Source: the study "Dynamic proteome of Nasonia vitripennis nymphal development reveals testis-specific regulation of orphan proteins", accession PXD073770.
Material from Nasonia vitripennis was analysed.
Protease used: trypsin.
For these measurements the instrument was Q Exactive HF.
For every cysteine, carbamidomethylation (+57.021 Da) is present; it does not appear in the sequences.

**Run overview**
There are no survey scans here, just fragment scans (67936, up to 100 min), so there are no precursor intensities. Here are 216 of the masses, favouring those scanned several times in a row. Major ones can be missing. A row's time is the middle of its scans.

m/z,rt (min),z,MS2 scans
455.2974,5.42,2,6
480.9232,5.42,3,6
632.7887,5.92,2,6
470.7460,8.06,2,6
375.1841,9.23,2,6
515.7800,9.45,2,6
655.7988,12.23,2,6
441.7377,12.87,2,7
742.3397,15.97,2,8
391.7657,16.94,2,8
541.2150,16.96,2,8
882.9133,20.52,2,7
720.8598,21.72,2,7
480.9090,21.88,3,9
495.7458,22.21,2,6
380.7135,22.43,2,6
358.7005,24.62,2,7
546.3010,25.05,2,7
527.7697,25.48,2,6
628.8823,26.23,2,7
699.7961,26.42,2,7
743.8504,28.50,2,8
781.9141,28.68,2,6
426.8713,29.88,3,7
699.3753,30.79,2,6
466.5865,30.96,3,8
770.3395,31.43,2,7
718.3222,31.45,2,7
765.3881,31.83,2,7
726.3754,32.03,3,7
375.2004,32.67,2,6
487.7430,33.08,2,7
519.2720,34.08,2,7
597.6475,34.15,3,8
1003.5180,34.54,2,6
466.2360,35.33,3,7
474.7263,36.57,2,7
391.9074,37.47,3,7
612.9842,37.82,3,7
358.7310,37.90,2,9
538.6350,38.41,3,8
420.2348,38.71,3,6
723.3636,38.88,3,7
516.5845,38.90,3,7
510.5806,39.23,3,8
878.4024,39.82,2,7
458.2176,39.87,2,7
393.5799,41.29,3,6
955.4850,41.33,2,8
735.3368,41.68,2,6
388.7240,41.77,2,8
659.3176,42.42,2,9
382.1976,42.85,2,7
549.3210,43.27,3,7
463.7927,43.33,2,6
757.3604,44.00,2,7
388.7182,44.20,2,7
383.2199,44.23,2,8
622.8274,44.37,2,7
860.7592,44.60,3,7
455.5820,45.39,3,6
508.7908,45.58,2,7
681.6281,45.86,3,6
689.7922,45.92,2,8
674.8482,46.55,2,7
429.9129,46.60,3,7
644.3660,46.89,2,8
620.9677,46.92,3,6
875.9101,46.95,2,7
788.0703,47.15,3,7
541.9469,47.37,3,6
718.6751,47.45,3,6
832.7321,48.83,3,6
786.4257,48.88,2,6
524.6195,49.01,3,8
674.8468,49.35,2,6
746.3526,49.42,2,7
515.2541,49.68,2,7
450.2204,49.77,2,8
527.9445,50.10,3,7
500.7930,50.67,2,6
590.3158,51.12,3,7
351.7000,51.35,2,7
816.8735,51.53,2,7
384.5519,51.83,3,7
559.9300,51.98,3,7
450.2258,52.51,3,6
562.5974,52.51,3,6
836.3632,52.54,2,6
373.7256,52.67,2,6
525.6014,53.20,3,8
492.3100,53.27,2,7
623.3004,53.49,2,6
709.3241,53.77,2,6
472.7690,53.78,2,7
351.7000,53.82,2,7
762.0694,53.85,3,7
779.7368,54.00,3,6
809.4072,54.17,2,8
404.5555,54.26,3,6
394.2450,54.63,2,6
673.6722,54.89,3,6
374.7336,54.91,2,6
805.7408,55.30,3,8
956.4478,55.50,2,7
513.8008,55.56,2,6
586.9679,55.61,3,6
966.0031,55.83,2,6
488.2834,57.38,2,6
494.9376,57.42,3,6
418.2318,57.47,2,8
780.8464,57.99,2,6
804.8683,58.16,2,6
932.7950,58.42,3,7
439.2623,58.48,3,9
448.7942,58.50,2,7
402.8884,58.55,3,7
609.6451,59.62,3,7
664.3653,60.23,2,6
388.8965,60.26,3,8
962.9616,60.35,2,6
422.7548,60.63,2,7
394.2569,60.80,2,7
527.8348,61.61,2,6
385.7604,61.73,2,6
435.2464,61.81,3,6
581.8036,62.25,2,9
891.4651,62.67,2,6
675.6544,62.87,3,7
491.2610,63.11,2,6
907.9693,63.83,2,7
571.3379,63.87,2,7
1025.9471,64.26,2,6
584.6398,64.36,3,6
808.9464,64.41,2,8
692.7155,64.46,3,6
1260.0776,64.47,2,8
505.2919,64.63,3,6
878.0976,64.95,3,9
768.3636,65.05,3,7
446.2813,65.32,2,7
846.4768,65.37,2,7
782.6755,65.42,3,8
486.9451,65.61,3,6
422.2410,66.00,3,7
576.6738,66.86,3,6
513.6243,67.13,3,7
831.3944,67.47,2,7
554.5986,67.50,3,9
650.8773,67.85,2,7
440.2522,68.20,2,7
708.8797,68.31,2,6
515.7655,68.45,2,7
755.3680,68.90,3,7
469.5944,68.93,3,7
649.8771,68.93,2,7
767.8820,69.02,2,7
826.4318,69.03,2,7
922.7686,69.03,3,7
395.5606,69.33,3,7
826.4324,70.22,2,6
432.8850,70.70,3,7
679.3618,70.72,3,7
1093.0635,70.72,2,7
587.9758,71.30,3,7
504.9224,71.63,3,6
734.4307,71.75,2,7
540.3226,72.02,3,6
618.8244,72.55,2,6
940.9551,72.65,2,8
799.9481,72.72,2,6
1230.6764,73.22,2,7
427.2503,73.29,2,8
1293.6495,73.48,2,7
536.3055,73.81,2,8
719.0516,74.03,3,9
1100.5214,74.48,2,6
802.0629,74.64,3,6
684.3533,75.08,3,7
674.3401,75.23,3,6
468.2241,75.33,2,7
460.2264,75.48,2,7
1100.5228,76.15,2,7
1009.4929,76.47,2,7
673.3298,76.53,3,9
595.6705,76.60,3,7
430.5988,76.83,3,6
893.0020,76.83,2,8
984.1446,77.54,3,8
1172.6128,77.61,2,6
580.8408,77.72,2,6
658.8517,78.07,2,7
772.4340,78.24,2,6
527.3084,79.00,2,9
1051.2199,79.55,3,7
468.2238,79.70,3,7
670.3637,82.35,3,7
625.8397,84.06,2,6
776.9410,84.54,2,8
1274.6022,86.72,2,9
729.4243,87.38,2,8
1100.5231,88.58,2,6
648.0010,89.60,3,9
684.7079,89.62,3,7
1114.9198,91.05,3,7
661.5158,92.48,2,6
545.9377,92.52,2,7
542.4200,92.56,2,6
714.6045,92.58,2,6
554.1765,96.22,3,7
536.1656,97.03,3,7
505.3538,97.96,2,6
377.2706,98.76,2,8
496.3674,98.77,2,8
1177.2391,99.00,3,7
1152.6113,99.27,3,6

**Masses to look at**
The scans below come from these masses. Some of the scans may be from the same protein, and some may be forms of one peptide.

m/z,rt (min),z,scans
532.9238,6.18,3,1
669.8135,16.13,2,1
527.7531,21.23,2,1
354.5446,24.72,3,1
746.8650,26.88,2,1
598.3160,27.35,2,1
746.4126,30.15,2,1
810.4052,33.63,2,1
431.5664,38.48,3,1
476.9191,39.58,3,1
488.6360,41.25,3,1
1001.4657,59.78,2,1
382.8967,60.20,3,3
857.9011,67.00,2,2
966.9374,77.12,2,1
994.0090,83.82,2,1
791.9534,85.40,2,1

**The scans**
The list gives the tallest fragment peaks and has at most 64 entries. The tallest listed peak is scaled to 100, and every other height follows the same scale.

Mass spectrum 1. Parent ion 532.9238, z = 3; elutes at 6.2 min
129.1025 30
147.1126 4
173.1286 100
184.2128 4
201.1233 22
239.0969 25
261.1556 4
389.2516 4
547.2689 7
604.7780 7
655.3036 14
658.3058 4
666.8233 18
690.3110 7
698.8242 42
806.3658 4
Best match: SLSTDGKEM(ox)QDKNK
Match confidence: 99%
Other candidates: none
From: Vacuolar protein sorting-associated protein 35 (100120819, A0A7M7G6D6)
Marked peaks: 129.10: y1-18, 147.11: y1, 173.13: a2, 201.12: b2, 261.16: y2, 389.25: y3, 547.27: y9(2+), 604.78: y10(2+), 655.30: y11(2+), 666.82: y12-64(2+), 690.31: y12-17(2+), 698.82: y12(2+)

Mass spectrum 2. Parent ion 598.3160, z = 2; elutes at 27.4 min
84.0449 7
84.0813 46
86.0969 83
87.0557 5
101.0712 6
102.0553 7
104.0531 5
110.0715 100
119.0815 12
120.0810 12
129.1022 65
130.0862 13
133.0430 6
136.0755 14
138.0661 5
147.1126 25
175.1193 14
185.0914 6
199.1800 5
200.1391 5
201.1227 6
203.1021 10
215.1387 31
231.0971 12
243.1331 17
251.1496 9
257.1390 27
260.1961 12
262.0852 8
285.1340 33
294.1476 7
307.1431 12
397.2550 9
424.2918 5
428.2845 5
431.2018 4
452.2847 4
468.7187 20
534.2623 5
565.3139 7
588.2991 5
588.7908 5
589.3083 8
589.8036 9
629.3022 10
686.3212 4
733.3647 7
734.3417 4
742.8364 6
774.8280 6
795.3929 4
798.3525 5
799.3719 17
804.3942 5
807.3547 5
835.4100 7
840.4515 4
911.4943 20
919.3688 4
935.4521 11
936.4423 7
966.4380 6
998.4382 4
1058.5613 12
Best match: HFANTLDHLK
Match confidence: 99%
Other candidates: none
From: Vacuolar protein sorting-associated protein 35 (100120819, A0A7M7G6D6)
Marked peaks: 84.08: immonium K-17, 86.10: immonium L/I, 87.06: immonium N, 110.07: immonium H, 120.08: immonium F, 129.10: y1-18, 130.09: y1-17, 147.11: y1, 215.14: internal TL, 251.15: internal HL, 257.14: a2, 260.20: y2, 285.13: b2, 397.26: y3, 468.72: b8(2+), 589.31: precursor-18(2+), 589.80: precursor-17(2+), 799.37: b7, 840.45: y7, 911.49: y8, 1058.56: y9

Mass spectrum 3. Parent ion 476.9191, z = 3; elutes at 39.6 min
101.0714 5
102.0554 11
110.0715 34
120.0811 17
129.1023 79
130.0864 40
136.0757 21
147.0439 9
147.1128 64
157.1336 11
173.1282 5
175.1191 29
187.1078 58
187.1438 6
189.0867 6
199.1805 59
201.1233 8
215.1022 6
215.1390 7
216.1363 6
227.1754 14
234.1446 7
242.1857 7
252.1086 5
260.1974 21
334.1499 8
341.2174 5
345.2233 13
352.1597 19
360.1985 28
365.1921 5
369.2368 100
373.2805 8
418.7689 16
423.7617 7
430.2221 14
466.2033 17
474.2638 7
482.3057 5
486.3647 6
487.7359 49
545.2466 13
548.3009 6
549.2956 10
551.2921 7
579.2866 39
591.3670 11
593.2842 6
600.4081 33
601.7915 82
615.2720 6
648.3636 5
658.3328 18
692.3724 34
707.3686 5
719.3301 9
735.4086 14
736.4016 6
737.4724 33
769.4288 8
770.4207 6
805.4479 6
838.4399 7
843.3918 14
Best match: LILDDREVDQGR
Match confidence: 99%
Other candidates: none
From: Uncharacterized protein (100122059, A0A7M7GFJ7)
Marked peaks: 101.07: immonium Q, 102.06: immonium E, 175.12: y1, 199.18: a2, 227.18: b2, 360.20: y3, 430.22: y7(2+), 487.74: y8(2+), 545.25: y9(2+), 601.79: y10(2+), 658.33: y11(2+)
Probable co-eluting peptide: DVHNILLK [z=2] - 147.11: y1, 215.10: b2, 260.20: y2, 352.16: b3, 373.28: y3, 466.20: b4, 486.36: y4, 579.29: b5, 600.41: y5, 692.37: b6

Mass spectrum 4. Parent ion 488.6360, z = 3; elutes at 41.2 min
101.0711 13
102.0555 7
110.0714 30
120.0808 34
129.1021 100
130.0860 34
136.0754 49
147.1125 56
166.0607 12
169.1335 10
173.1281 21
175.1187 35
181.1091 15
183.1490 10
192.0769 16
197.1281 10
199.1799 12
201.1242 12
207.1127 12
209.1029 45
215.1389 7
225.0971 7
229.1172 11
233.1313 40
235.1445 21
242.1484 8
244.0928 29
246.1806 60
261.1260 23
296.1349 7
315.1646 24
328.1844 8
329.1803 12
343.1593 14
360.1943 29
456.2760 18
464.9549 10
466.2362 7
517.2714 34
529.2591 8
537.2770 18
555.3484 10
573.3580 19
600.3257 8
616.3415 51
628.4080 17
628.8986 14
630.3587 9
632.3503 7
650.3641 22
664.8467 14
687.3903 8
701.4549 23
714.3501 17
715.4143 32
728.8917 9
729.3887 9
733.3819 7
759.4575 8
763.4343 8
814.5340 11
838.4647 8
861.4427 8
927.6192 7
Best match: AHSIQIIKVEVVK
Match confidence: 99%
Other candidates: none
From: 60S ribosomal protein L18a (100117500, A0A7M7H862)
Marked peaks: 101.07: immonium Q, 102.06: immonium E, 110.07: immonium H, 129.10: y1-18, 130.09: y1-17, 147.11: y1, 173.13: y3(2+), 181.11: a2, 209.10: b2, 246.18: y2, 296.13: b3, 328.18: internal VEV, 329.18: internal SIQ, 456.28: y4-18, 464.95: y12(3+), 466.24: internal HSIQ, 537.28: b5, 555.35: y5-18, 573.36: y5, 628.41: y11(2+), 632.35: b6-18, 650.36: b6, 701.45: y6, 814.53: y7, 927.62: y8

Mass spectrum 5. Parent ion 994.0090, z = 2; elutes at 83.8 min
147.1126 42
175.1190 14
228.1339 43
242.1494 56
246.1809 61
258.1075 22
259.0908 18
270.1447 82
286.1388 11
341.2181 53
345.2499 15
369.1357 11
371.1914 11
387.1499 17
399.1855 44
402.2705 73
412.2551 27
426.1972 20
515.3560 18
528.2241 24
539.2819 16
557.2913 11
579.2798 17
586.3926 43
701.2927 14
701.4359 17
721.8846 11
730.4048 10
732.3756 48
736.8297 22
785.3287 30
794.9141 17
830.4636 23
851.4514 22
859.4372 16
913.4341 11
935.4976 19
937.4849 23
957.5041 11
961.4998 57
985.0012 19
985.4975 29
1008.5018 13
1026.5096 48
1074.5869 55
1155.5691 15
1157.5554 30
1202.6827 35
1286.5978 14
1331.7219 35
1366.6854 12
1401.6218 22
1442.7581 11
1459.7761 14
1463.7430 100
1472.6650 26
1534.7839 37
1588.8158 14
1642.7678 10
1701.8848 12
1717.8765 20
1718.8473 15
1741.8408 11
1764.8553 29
Best match: (ac)-AGVEEQEKLMEDAIGVVK
Match confidence: 99%
Other candidates: none
From: Vacuolar protein sorting-associated protein 35 (100120819, A0A7M7G6D6)
Marked peaks: 147.11: y1, 242.15: a3, 246.18: y2, 258.11: internal EQ, 259.09: internal EE, 270.14: b3, 286.14: internal GVE, 341.22: internal AIGV, 345.25: y3, 371.19: a4, 387.15: internal EEQ, 399.19: b4, 402.27: y4, 515.36: y5, 528.22: b5, 579.28: b10(2+), 586.39: y6, 721.88: y13-17(2+), 730.40: y13(2+), 736.83: b13(2+), 785.33: b7, 794.91: y14(2+), 830.46: y8, 859.44: y15(2+), 913.43: b8, 937.48: y17(2+), 961.50: y9, 985.00: precursor-18(2+), 985.50: precursor-17(2+), 1008.50: b9-18, 1026.51: b9, 1074.59: y10, 1157.56: b10, 1202.68: y11, 1286.60: b11, 1331.72: y12, 1401.62: b12, 1442.76: y13-17, 1459.78: y13, 1472.67: b13, 1588.82: y14, 1642.77: b15, 1717.88: y15, 1741.84: b16

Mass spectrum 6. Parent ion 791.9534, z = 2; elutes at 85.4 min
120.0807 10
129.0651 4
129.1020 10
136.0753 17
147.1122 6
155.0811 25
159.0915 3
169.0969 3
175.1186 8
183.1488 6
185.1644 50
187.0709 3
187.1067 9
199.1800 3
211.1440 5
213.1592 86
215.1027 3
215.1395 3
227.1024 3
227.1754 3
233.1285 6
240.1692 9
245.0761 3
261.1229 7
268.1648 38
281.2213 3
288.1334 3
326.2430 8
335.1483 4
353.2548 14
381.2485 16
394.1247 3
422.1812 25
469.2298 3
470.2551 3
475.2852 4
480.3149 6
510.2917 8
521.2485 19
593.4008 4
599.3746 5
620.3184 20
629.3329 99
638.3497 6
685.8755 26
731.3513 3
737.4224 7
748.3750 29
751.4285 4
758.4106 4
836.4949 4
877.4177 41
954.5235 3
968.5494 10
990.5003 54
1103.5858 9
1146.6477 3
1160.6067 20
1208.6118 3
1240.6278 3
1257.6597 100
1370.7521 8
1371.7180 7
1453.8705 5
Best match: LVLPGILEQVVSCR
Match confidence: 99%
Other candidates: none
From: Vacuolar protein sorting-associated protein 35 (100120819, A0A7M7G6D6)
Marked peaks: 155.08: internal PG, 169.10: internal VS-18, 175.12: y1, 183.15: internal LP-28, 185.16: a2, 187.11: internal VS, 199.18: internal IL-28, 211.14: internal LP, 213.16: b2, 227.18: internal IL, 268.16: internal LPG, 326.24: b3, 335.15: y2, 381.25: internal LPGI, 422.18: y3, 480.31: b5, 510.29: internal PGILE, 521.25: y4, 593.40: b6, 620.32: y5, 629.33: y11(2+), 638.35: internal PGILEQ, 685.88: y12(2+), 731.35: y6-17, 748.38: y6, 877.42: y7, 990.50: y8, 1103.59: y9, 1160.61: y10, 1240.63: y11-17, 1257.66: y11, 1370.75: y12

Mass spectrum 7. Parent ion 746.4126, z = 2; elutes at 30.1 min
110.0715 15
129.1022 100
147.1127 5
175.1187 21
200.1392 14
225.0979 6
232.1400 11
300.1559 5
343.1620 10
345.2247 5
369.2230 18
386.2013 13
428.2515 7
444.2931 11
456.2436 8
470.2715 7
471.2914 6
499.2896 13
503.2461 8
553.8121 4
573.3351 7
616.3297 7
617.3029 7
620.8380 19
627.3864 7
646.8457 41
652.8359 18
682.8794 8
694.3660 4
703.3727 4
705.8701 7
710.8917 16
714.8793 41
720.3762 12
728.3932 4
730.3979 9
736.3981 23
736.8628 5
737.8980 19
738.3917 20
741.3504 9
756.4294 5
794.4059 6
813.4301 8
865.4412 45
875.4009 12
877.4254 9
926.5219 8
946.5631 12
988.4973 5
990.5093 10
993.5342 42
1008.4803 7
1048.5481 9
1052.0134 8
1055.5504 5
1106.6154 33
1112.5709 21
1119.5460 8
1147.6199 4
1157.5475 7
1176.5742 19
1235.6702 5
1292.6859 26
Best match: AKGELKEYEVIGR
Match confidence: 99%
Other candidates: none
From: 60S ribosomal protein L18a (100117500, A0A7M7H862)
Marked peaks: 175.12: y1, 200.14: b2, 232.14: y2, 300.16: internal GEL, 345.22: y3, 386.20: b4, 428.25: internal KGEL, 444.29: y4, 471.29: a5, 499.29: b5, 553.81: y9(2+), 573.34: y5, 627.39: b6, 646.85: y11(2+), 710.89: y12(2+), 736.40: y6, 737.90: precursor-17(2+), 756.43: b7, 865.44: y7, 993.53: y8, 1106.62: y9, 1235.67: y10, 1292.69: y11

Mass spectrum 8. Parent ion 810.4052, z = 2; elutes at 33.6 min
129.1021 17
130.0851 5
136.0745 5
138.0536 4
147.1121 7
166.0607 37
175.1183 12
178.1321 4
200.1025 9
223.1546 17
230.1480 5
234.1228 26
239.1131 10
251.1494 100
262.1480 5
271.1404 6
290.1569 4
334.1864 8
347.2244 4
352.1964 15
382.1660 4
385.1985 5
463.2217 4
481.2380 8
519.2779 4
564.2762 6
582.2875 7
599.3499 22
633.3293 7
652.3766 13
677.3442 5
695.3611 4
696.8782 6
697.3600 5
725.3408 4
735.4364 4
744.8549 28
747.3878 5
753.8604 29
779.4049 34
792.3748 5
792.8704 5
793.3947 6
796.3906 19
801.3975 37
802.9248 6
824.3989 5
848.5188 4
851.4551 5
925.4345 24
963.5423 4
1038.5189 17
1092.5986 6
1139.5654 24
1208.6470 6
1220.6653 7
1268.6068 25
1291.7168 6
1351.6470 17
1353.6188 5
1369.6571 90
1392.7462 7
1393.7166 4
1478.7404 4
Best match: IHTETLEYNSAVSR
Match confidence: 99%
Other candidates: none
From: Vacuolar protein sorting-associated protein 35 (100120819, A0A7M7G6D6)
Marked peaks: 136.07: immonium Y, 175.12: y1, 223.15: a2, 239.11: internal HT, 251.15: b2, 262.15: y2, 334.19: b3-18, 352.20: b3, 463.22: y8(2+), 481.24: b4, 564.28: b5-18, 582.29: b5, 633.33: y6, 744.85: y13-18(2+), 753.86: y13(2+), 796.39: y7, 801.40: precursor-18(2+), 925.43: y8, 1038.52: y9, 1139.57: y10, 1268.61: y11, 1351.65: y12-18, 1369.66: y12

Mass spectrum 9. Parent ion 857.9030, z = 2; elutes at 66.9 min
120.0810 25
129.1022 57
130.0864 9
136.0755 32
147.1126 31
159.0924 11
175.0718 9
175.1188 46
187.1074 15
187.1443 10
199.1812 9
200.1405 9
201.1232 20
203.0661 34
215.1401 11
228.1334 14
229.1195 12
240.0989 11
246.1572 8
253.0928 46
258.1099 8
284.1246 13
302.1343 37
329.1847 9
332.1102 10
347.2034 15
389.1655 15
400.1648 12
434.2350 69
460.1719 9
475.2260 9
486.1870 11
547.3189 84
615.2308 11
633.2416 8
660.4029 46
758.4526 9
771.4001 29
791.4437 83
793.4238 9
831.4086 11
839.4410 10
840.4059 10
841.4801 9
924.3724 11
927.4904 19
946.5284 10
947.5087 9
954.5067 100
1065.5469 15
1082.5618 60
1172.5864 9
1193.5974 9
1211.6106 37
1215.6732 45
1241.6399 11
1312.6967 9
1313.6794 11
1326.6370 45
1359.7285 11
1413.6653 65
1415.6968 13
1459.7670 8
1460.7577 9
Best match: SDVSDEQYMILSTAR
Match confidence: 99%
Other candidates: none
From: Vacuolar protein sorting-associated protein 35 (100120819, A0A7M7G6D6)
Marked peaks: 136.08: immonium Y, 175.07: a2, 175.12: y1, 187.11: internal VS, 201.12: internal LS, 203.07: b2, 240.10: internal EQ-18, 246.16: y2, 258.11: internal EQ, 284.12: b3-18, 302.13: b3, 332.11: internal SDE, 347.20: y3, 389.17: b4, 434.24: y4, 486.19: b5-18, 547.32: y5, 615.23: b6-18, 633.24: b6, 660.40: y6, 791.44: y7, 954.51: y8, 1065.55: y9-17, 1082.56: y9, 1193.60: y10-18, 1211.61: y10, 1326.64: y11, 1413.67: y12

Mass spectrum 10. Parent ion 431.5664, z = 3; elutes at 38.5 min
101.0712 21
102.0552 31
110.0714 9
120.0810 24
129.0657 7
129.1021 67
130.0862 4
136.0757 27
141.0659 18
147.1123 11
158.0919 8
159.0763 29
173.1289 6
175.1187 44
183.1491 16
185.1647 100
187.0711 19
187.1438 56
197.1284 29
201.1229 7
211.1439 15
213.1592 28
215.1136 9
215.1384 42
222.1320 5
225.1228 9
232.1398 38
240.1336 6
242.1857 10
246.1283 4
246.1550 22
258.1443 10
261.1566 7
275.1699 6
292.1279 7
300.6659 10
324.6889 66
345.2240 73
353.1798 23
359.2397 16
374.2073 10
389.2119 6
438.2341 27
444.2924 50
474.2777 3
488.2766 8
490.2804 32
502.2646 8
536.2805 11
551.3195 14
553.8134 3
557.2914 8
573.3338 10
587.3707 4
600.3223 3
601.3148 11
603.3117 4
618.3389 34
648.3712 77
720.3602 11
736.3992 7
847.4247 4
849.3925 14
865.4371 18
Relative to scan 7, the neutral mass is about 199.13 Da lighter. The peaks in common include scan 7's y1, y2, y3, y4, y5, y6, y7 and y9(2+). Shifted by that mass: that scan's b4 to 187.07 (b2 here), b7 to 557.29 (b5 here).
Best match: GELKEYEVIGR
Match confidence: 99%
Other candidates: none
From: 60S ribosomal protein L18a (100117500, A0A7M7H862)
Marked peaks: 102.06: immonium E, 136.08: immonium Y, 158.09: y1-17, 159.08: a2, 175.12: y1, 187.07: b2, 215.11: y2-17, 232.14: y2, 345.22: y3, 444.29: y4, 553.81: y9(2+), 557.29: b5, 573.33: y5, 618.34: y10(2+), 720.36: b6, 736.40: y6, 847.42: y7-18, 849.39: b7, 865.44: y7

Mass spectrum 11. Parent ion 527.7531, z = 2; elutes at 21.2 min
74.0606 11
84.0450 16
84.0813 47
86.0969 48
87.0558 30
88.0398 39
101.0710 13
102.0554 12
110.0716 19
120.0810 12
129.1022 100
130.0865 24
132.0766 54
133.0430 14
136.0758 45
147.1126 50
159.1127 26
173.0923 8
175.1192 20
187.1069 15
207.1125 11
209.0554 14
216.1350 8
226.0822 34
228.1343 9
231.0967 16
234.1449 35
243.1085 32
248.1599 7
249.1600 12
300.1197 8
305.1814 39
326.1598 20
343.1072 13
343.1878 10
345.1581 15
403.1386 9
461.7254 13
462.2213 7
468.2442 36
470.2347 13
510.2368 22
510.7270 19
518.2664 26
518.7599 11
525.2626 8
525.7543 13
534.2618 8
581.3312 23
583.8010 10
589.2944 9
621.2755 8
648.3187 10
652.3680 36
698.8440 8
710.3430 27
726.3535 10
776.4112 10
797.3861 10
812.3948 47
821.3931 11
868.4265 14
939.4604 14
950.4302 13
Best match: NQCALYASK
Match confidence: 99%
Other candidates: none
From: Vacuolar protein sorting-associated protein 35 (100120819, A0A7M7G6D6)
Marked peaks: 84.05: immonium Q-17, 84.08: immonium K-17, 86.10: immonium L/I, 87.06: a1, 101.07: immonium Q, 129.10: y1-18, 130.09: y1-17, 133.04: immonium C(cam), 136.08: immonium Y, 147.11: y1, 216.14: y2-18, 226.08: b2-17, 234.14: y2, 243.11: b2, 305.18: y3, 345.16: internal CAL, 403.14: b3, 461.73: y8-18(2+), 462.22: y8-17(2+), 468.24: y4, 581.33: y5, 652.37: y6, 812.39: y7
Probable co-eluting peptide: VSTEVQAAAHDAQQK [z=3] - 187.11: b2, 589.29: y5, 726.35: y6, 797.39: y7, 868.43: y8, 939.46: y9

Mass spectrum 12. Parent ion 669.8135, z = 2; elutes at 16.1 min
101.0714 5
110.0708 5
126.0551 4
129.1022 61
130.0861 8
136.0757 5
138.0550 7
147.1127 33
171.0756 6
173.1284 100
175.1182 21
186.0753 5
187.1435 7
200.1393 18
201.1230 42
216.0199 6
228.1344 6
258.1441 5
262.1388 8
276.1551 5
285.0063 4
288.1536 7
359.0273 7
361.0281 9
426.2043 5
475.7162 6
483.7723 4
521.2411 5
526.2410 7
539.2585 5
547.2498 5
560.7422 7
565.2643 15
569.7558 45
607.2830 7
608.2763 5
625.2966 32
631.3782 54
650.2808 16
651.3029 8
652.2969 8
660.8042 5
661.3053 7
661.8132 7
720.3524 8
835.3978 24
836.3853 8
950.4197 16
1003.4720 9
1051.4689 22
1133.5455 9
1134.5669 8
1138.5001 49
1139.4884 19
Relative to scan 1, the neutral mass is about 258.14 Da lighter. The peaks in common include that scan's b2 and y1. Moved by the same mass, divided by the ion's charge: that scan's y10(2+) to 475.72 (y8(2+) here), y11(2+) to 526.24 (y9(2+) here), y12(2+) to 569.76 (y10(2+) here).
Best match: SLSTDGKEMQDK
Match confidence: 99%
Other candidates: none
From: Vacuolar protein sorting-associated protein 35 (100120819, A0A7M7G6D6)
Marked peaks: 101.07: immonium Q, 129.10: y1-18, 130.09: y1-17, 147.11: y1, 173.13: a2, 201.12: b2, 258.14: internal KE, 262.14: y2, 288.15: b3, 475.72: y8(2+), 521.24: y4, 526.24: y9(2+), 560.74: y10-18(2+), 569.76: y10(2+), 650.28: y5, 660.80: precursor-18(2+), 661.31: precursor-17(2+), 661.81: precursor-17(2+) 13C, 835.40: y7, 950.42: y8, 1051.47: y9, 1138.50: y10

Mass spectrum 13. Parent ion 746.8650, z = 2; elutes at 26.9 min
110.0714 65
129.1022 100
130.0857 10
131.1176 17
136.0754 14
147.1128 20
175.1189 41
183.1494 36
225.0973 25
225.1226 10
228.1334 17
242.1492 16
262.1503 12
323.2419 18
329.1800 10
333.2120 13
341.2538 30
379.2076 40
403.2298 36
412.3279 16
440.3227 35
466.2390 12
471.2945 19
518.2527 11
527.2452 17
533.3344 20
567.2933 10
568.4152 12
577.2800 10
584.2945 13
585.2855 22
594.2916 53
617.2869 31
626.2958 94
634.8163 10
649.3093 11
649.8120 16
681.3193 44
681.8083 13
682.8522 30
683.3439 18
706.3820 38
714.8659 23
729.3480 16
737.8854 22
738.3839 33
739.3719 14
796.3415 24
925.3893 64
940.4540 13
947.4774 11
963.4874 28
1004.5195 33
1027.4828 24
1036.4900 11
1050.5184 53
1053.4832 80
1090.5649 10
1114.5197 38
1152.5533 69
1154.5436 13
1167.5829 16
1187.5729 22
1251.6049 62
Best match: IQHSSSM(ox)PTFSVR
Match confidence: 99%
Other candidates: none
From: 60S ribosomal protein L18a (100117500, A0A7M7H862)
Marked peaks: 110.07: immonium H, 175.12: y1, 225.12: b2-17, 242.15: b2, 379.21: b3, 466.24: b4, 594.29: y11-64(2+), 617.29: y11-18(2+), 626.30: y11(2+), 681.32: y12-18(2+), 681.81: y12-17(2+), 706.38: y6, 714.87: precursor-64(2+), 940.45: y8, 963.49: y9-64, 1027.48: y9, 1050.52: y10-64, 1114.52: y10, 1187.57: y11-64
Probable co-eluting peptide: KLVVKEDYDVER [z=2] - 341.25: b3, 403.23: y3, 440.32: b4, 518.25: y4, 568.42: b5, 796.34: y6, 925.39: y7, 1053.48: y8, 1152.55: y9

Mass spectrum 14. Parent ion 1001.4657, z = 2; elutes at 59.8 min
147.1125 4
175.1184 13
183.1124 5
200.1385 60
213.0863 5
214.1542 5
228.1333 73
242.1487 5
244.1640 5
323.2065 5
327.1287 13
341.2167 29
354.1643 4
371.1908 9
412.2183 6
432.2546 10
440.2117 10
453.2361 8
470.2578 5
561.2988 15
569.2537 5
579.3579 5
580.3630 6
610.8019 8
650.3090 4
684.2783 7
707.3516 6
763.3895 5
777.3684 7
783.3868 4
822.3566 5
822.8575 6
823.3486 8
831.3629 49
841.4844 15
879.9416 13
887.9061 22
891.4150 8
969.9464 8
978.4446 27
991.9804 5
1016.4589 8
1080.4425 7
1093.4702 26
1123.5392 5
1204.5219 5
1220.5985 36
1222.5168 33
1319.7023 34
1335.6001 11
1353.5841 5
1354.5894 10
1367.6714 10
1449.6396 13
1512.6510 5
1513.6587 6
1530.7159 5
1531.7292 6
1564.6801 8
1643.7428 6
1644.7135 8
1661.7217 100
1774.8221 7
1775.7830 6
Best match: NILPDNLEDSNTDEGTVR
Match confidence: 90%
Other candidates: none
From: Vacuolar protein sorting-associated protein 35 (100120819, A0A7M7G6D6)
Marked peaks: 175.12: y1, 200.14: a2, 213.09: internal PD, 228.13: b2, 323.21: b3-18, 327.13: internal PDN, 341.22: b3, 432.25: y4, 440.21: internal LPDN, 561.30: y5, 569.25: internal PDNLE, 650.31: b6-17, 684.28: internal PDNLED, 763.39: b7-17, 777.37: y7, 822.36: y15-18(2+), 822.86: y15-17(2+), 831.36: y15(2+), 887.91: y16(2+), 891.42: y8, 978.44: y9, 1093.47: y10, 1222.52: y11, 1335.60: y12, 1449.64: y13, 1564.68: y14, 1661.72: y15

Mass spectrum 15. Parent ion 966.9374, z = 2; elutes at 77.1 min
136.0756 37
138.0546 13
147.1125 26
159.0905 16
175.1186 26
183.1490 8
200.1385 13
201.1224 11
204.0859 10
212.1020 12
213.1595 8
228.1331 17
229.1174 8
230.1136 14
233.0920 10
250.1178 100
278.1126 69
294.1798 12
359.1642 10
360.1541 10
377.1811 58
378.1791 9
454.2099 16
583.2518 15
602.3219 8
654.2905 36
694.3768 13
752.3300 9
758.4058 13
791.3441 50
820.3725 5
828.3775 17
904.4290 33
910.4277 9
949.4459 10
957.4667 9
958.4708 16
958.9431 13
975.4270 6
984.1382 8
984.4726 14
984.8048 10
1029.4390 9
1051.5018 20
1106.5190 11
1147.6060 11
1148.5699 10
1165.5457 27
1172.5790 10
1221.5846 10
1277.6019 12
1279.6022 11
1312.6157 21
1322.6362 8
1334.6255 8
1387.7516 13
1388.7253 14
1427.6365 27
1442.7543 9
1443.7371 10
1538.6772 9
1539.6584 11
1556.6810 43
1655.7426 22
Best match: NYVEDFNFLHAECFK
Match confidence: 99%
Other candidates: none
From: Mannose-P-dolichol utilization defect 1 protein homolog (100119954, A0A7M7G573)
Marked peaks: 136.08: immonium Y, 147.11: y1, 201.12: internal VE-28, 229.12: internal VE, 250.12: a2, 278.11: b2, 294.18: y2, 360.15: b3-17, 377.18: b3, 454.21: y3, 583.25: y4, 654.29: y5, 791.34: y6, 828.38: y13(2+), 904.43: y7, 1029.44: b8, 1051.50: y8, 1165.55: y9, 1312.62: y10, 1427.64: y11, 1538.68: y12-18, 1539.66: y12-17, 1556.68: y12, 1655.74: y13

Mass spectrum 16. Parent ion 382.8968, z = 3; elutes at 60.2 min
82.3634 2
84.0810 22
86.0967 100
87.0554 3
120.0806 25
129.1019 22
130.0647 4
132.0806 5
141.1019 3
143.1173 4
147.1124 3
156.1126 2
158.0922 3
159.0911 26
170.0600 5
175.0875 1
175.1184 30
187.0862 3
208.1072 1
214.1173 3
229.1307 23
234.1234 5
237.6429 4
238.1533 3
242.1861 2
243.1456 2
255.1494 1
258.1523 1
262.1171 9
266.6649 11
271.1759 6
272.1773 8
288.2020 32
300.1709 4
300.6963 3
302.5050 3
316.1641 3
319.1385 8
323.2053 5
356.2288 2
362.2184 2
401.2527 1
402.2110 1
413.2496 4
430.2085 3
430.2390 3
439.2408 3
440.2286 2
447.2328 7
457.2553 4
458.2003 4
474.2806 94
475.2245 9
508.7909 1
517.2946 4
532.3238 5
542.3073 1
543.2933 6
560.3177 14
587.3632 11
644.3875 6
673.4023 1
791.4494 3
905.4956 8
Best match: IKNFGIWLR
Match confidence: 99%
Other candidates: none
From: 60S ribosomal protein L18a (100117500, A0A7M7H862)
Marked peaks: 84.08: immonium K-17, 86.10: immonium L/I, 87.06: immonium N, 120.08: immonium F, 158.09: y1-17, 159.09: immonium W, 175.12: y1, 229.13: y3-17(2+), 234.12: internal NF-28, 237.64: y3(2+), 242.19: b2, 243.15: b4-18(2+), 262.12: internal NF, 271.18: y2-17, 272.18: internal IW-28, 288.20: y2, 300.17: internal IW, 302.51: y7(3+), 319.14: internal NFG, 356.23: b3, 430.24: b7(2+), 447.23: internal KNFG, 457.26: y3-17, 474.28: y3, 508.79: y8-17(2+), 517.29: y8(2+), 532.32: a5, 542.31: b5-18, 543.29: b5-17, 560.32: b5, 587.36: y4, 644.39: y5, 673.40: b6, 791.45: y6, 905.50: y7

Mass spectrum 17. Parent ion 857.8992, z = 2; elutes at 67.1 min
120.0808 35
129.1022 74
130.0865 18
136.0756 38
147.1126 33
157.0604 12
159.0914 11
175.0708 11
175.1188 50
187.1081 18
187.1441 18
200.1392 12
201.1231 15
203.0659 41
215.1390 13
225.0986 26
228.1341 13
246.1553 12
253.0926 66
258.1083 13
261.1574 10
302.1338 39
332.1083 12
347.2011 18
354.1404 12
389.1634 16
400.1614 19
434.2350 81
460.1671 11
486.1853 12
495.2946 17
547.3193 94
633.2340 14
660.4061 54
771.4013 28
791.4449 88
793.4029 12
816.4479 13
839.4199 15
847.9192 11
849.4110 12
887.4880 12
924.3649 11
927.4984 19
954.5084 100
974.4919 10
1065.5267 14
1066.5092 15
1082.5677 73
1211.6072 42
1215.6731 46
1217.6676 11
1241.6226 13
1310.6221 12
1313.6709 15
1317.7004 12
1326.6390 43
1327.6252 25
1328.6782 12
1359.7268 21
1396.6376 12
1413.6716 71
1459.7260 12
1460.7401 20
The same precursor as scan 9 and at about the same time. Shared peaks include scan 9's y5, y6, y7, y8, y9, y10, y11 and y12.
Best match: SDVSDEQYMILSTAR
Match confidence: 99%
Other candidates: none
From: Vacuolar protein sorting-associated protein 35 (100120819, A0A7M7G6D6)
Marked peaks: 136.08: immonium Y, 175.07: a2, 175.12: y1, 187.11: internal VS, 201.12: internal LS, 203.07: b2, 246.16: y2, 258.11: internal EQ, 302.13: b3, 332.11: internal SDE, 347.20: y3, 389.16: b4, 434.24: y4, 460.17: internal SDEQ, 486.19: b5-18, 547.32: y5, 633.23: b6, 660.41: y6, 791.44: y7, 924.36: b8, 954.51: y8, 1065.53: y9-17, 1082.57: y9, 1211.61: y10, 1326.64: y11, 1396.64: y12-17, 1413.67: y12

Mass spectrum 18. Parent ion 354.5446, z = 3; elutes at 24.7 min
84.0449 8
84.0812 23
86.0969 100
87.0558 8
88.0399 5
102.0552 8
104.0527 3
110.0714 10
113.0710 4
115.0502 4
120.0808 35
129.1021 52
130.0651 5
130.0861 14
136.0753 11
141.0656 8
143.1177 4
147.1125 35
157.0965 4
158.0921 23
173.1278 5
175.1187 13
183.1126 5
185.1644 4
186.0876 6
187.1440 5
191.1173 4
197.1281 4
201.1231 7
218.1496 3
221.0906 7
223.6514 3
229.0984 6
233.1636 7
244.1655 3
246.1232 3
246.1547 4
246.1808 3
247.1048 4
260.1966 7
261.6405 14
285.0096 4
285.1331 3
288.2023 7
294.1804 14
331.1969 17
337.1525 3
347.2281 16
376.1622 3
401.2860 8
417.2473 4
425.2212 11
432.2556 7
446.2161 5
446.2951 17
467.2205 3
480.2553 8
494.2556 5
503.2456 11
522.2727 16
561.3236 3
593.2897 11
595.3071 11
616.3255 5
Best match: KSTGEIVSLK
Match confidence: 99%
Other candidates: none
From: 60S ribosomal protein L18a (100117500, A0A7M7H862)
Marked peaks: 84.04: immonium E-18, 84.08: immonium K-17, 86.10: immonium L/I, 102.06: immonium E, 129.10: y1-18, 130.09: y1-17, 147.11: y1, 223.65: y4(2+), 260.20: y2, 347.23: y3, 446.30: y4, 503.25: b5, 616.33: b6

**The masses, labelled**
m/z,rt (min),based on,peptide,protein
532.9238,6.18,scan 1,SLSTDGKEM(ox)QDKNK,Vacuolar protein sorting-associated protein 35 (A0A7M7G6D6)
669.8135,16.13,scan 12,SLSTDGKEMQDK,Vacuolar protein sorting-associated protein 35 (A0A7M7G6D6)
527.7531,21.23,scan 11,NQCALYASK,Vacuolar protein sorting-associated protein 35 (A0A7M7G6D6)
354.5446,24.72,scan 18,KSTGEIVSLK,60S ribosomal protein L18a (A0A7M7H862)
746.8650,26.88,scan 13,IQHSSSM(ox)PTFSVR,60S ribosomal protein L18a (A0A7M7H862)
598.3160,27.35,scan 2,HFANTLDHLK,Vacuolar protein sorting-associated protein 35 (A0A7M7G6D6)
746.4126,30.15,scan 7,AKGELKEYEVIGR,60S ribosomal protein L18a (A0A7M7H862)
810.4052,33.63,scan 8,IHTETLEYNSAVSR,Vacuolar protein sorting-associated protein 35 (A0A7M7G6D6)
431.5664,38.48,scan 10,GELKEYEVIGR,60S ribosomal protein L18a (A0A7M7H862)
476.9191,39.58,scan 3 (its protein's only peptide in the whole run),LILDDREVDQGR,Uncharacterized protein (A0A7M7GFJ7) (rests on one peptide)
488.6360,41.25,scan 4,AHSIQIIKVEVVK,60S ribosomal protein L18a (A0A7M7H862)
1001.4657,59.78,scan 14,NILPDNLEDSNTDEGTVR,Vacuolar protein sorting-associated protein 35 (A0A7M7G6D6)
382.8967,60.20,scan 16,IKNFGIWLR,60S ribosomal protein L18a (A0A7M7H862)
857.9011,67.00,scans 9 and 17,SDVSDEQYMILSTAR,Vacuolar protein sorting-associated protein 35 (A0A7M7G6D6)
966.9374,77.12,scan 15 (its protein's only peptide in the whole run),NYVEDFNFLHAECFK,Mannose-P-dolichol utilization defect 1 protein homolog (A0A7M7G573) (rests on one peptide)
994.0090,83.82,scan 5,(ac)-AGVEEQEKLMEDAIGVVK,Vacuolar protein sorting-associated protein 35 (A0A7M7G6D6)
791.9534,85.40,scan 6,LVLPGILEQVVSCR,Vacuolar protein sorting-associated protein 35 (A0A7M7G6D6)

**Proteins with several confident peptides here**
- Scans 1, 2, 5, 6, 8, 9, 11, 12, 14 and 17: 9 peptides of Vacuolar protein sorting-associated protein 35 (100120819, A0A7M7G6D6). These scans cover residues 2-19, 154-171, 235-248, 387-400, 503-517, 654-662, 685-698 and 772-781 of its 799 residues.
- Scans 4, 7, 10, 13, 16 and 18: 6 peptides of 60S ribosomal protein L18a (100117500, A0A7M7H862). These scans cover residues 3-15, 56-65, 75-83, 121-133 and 158-170 of its 177 residues.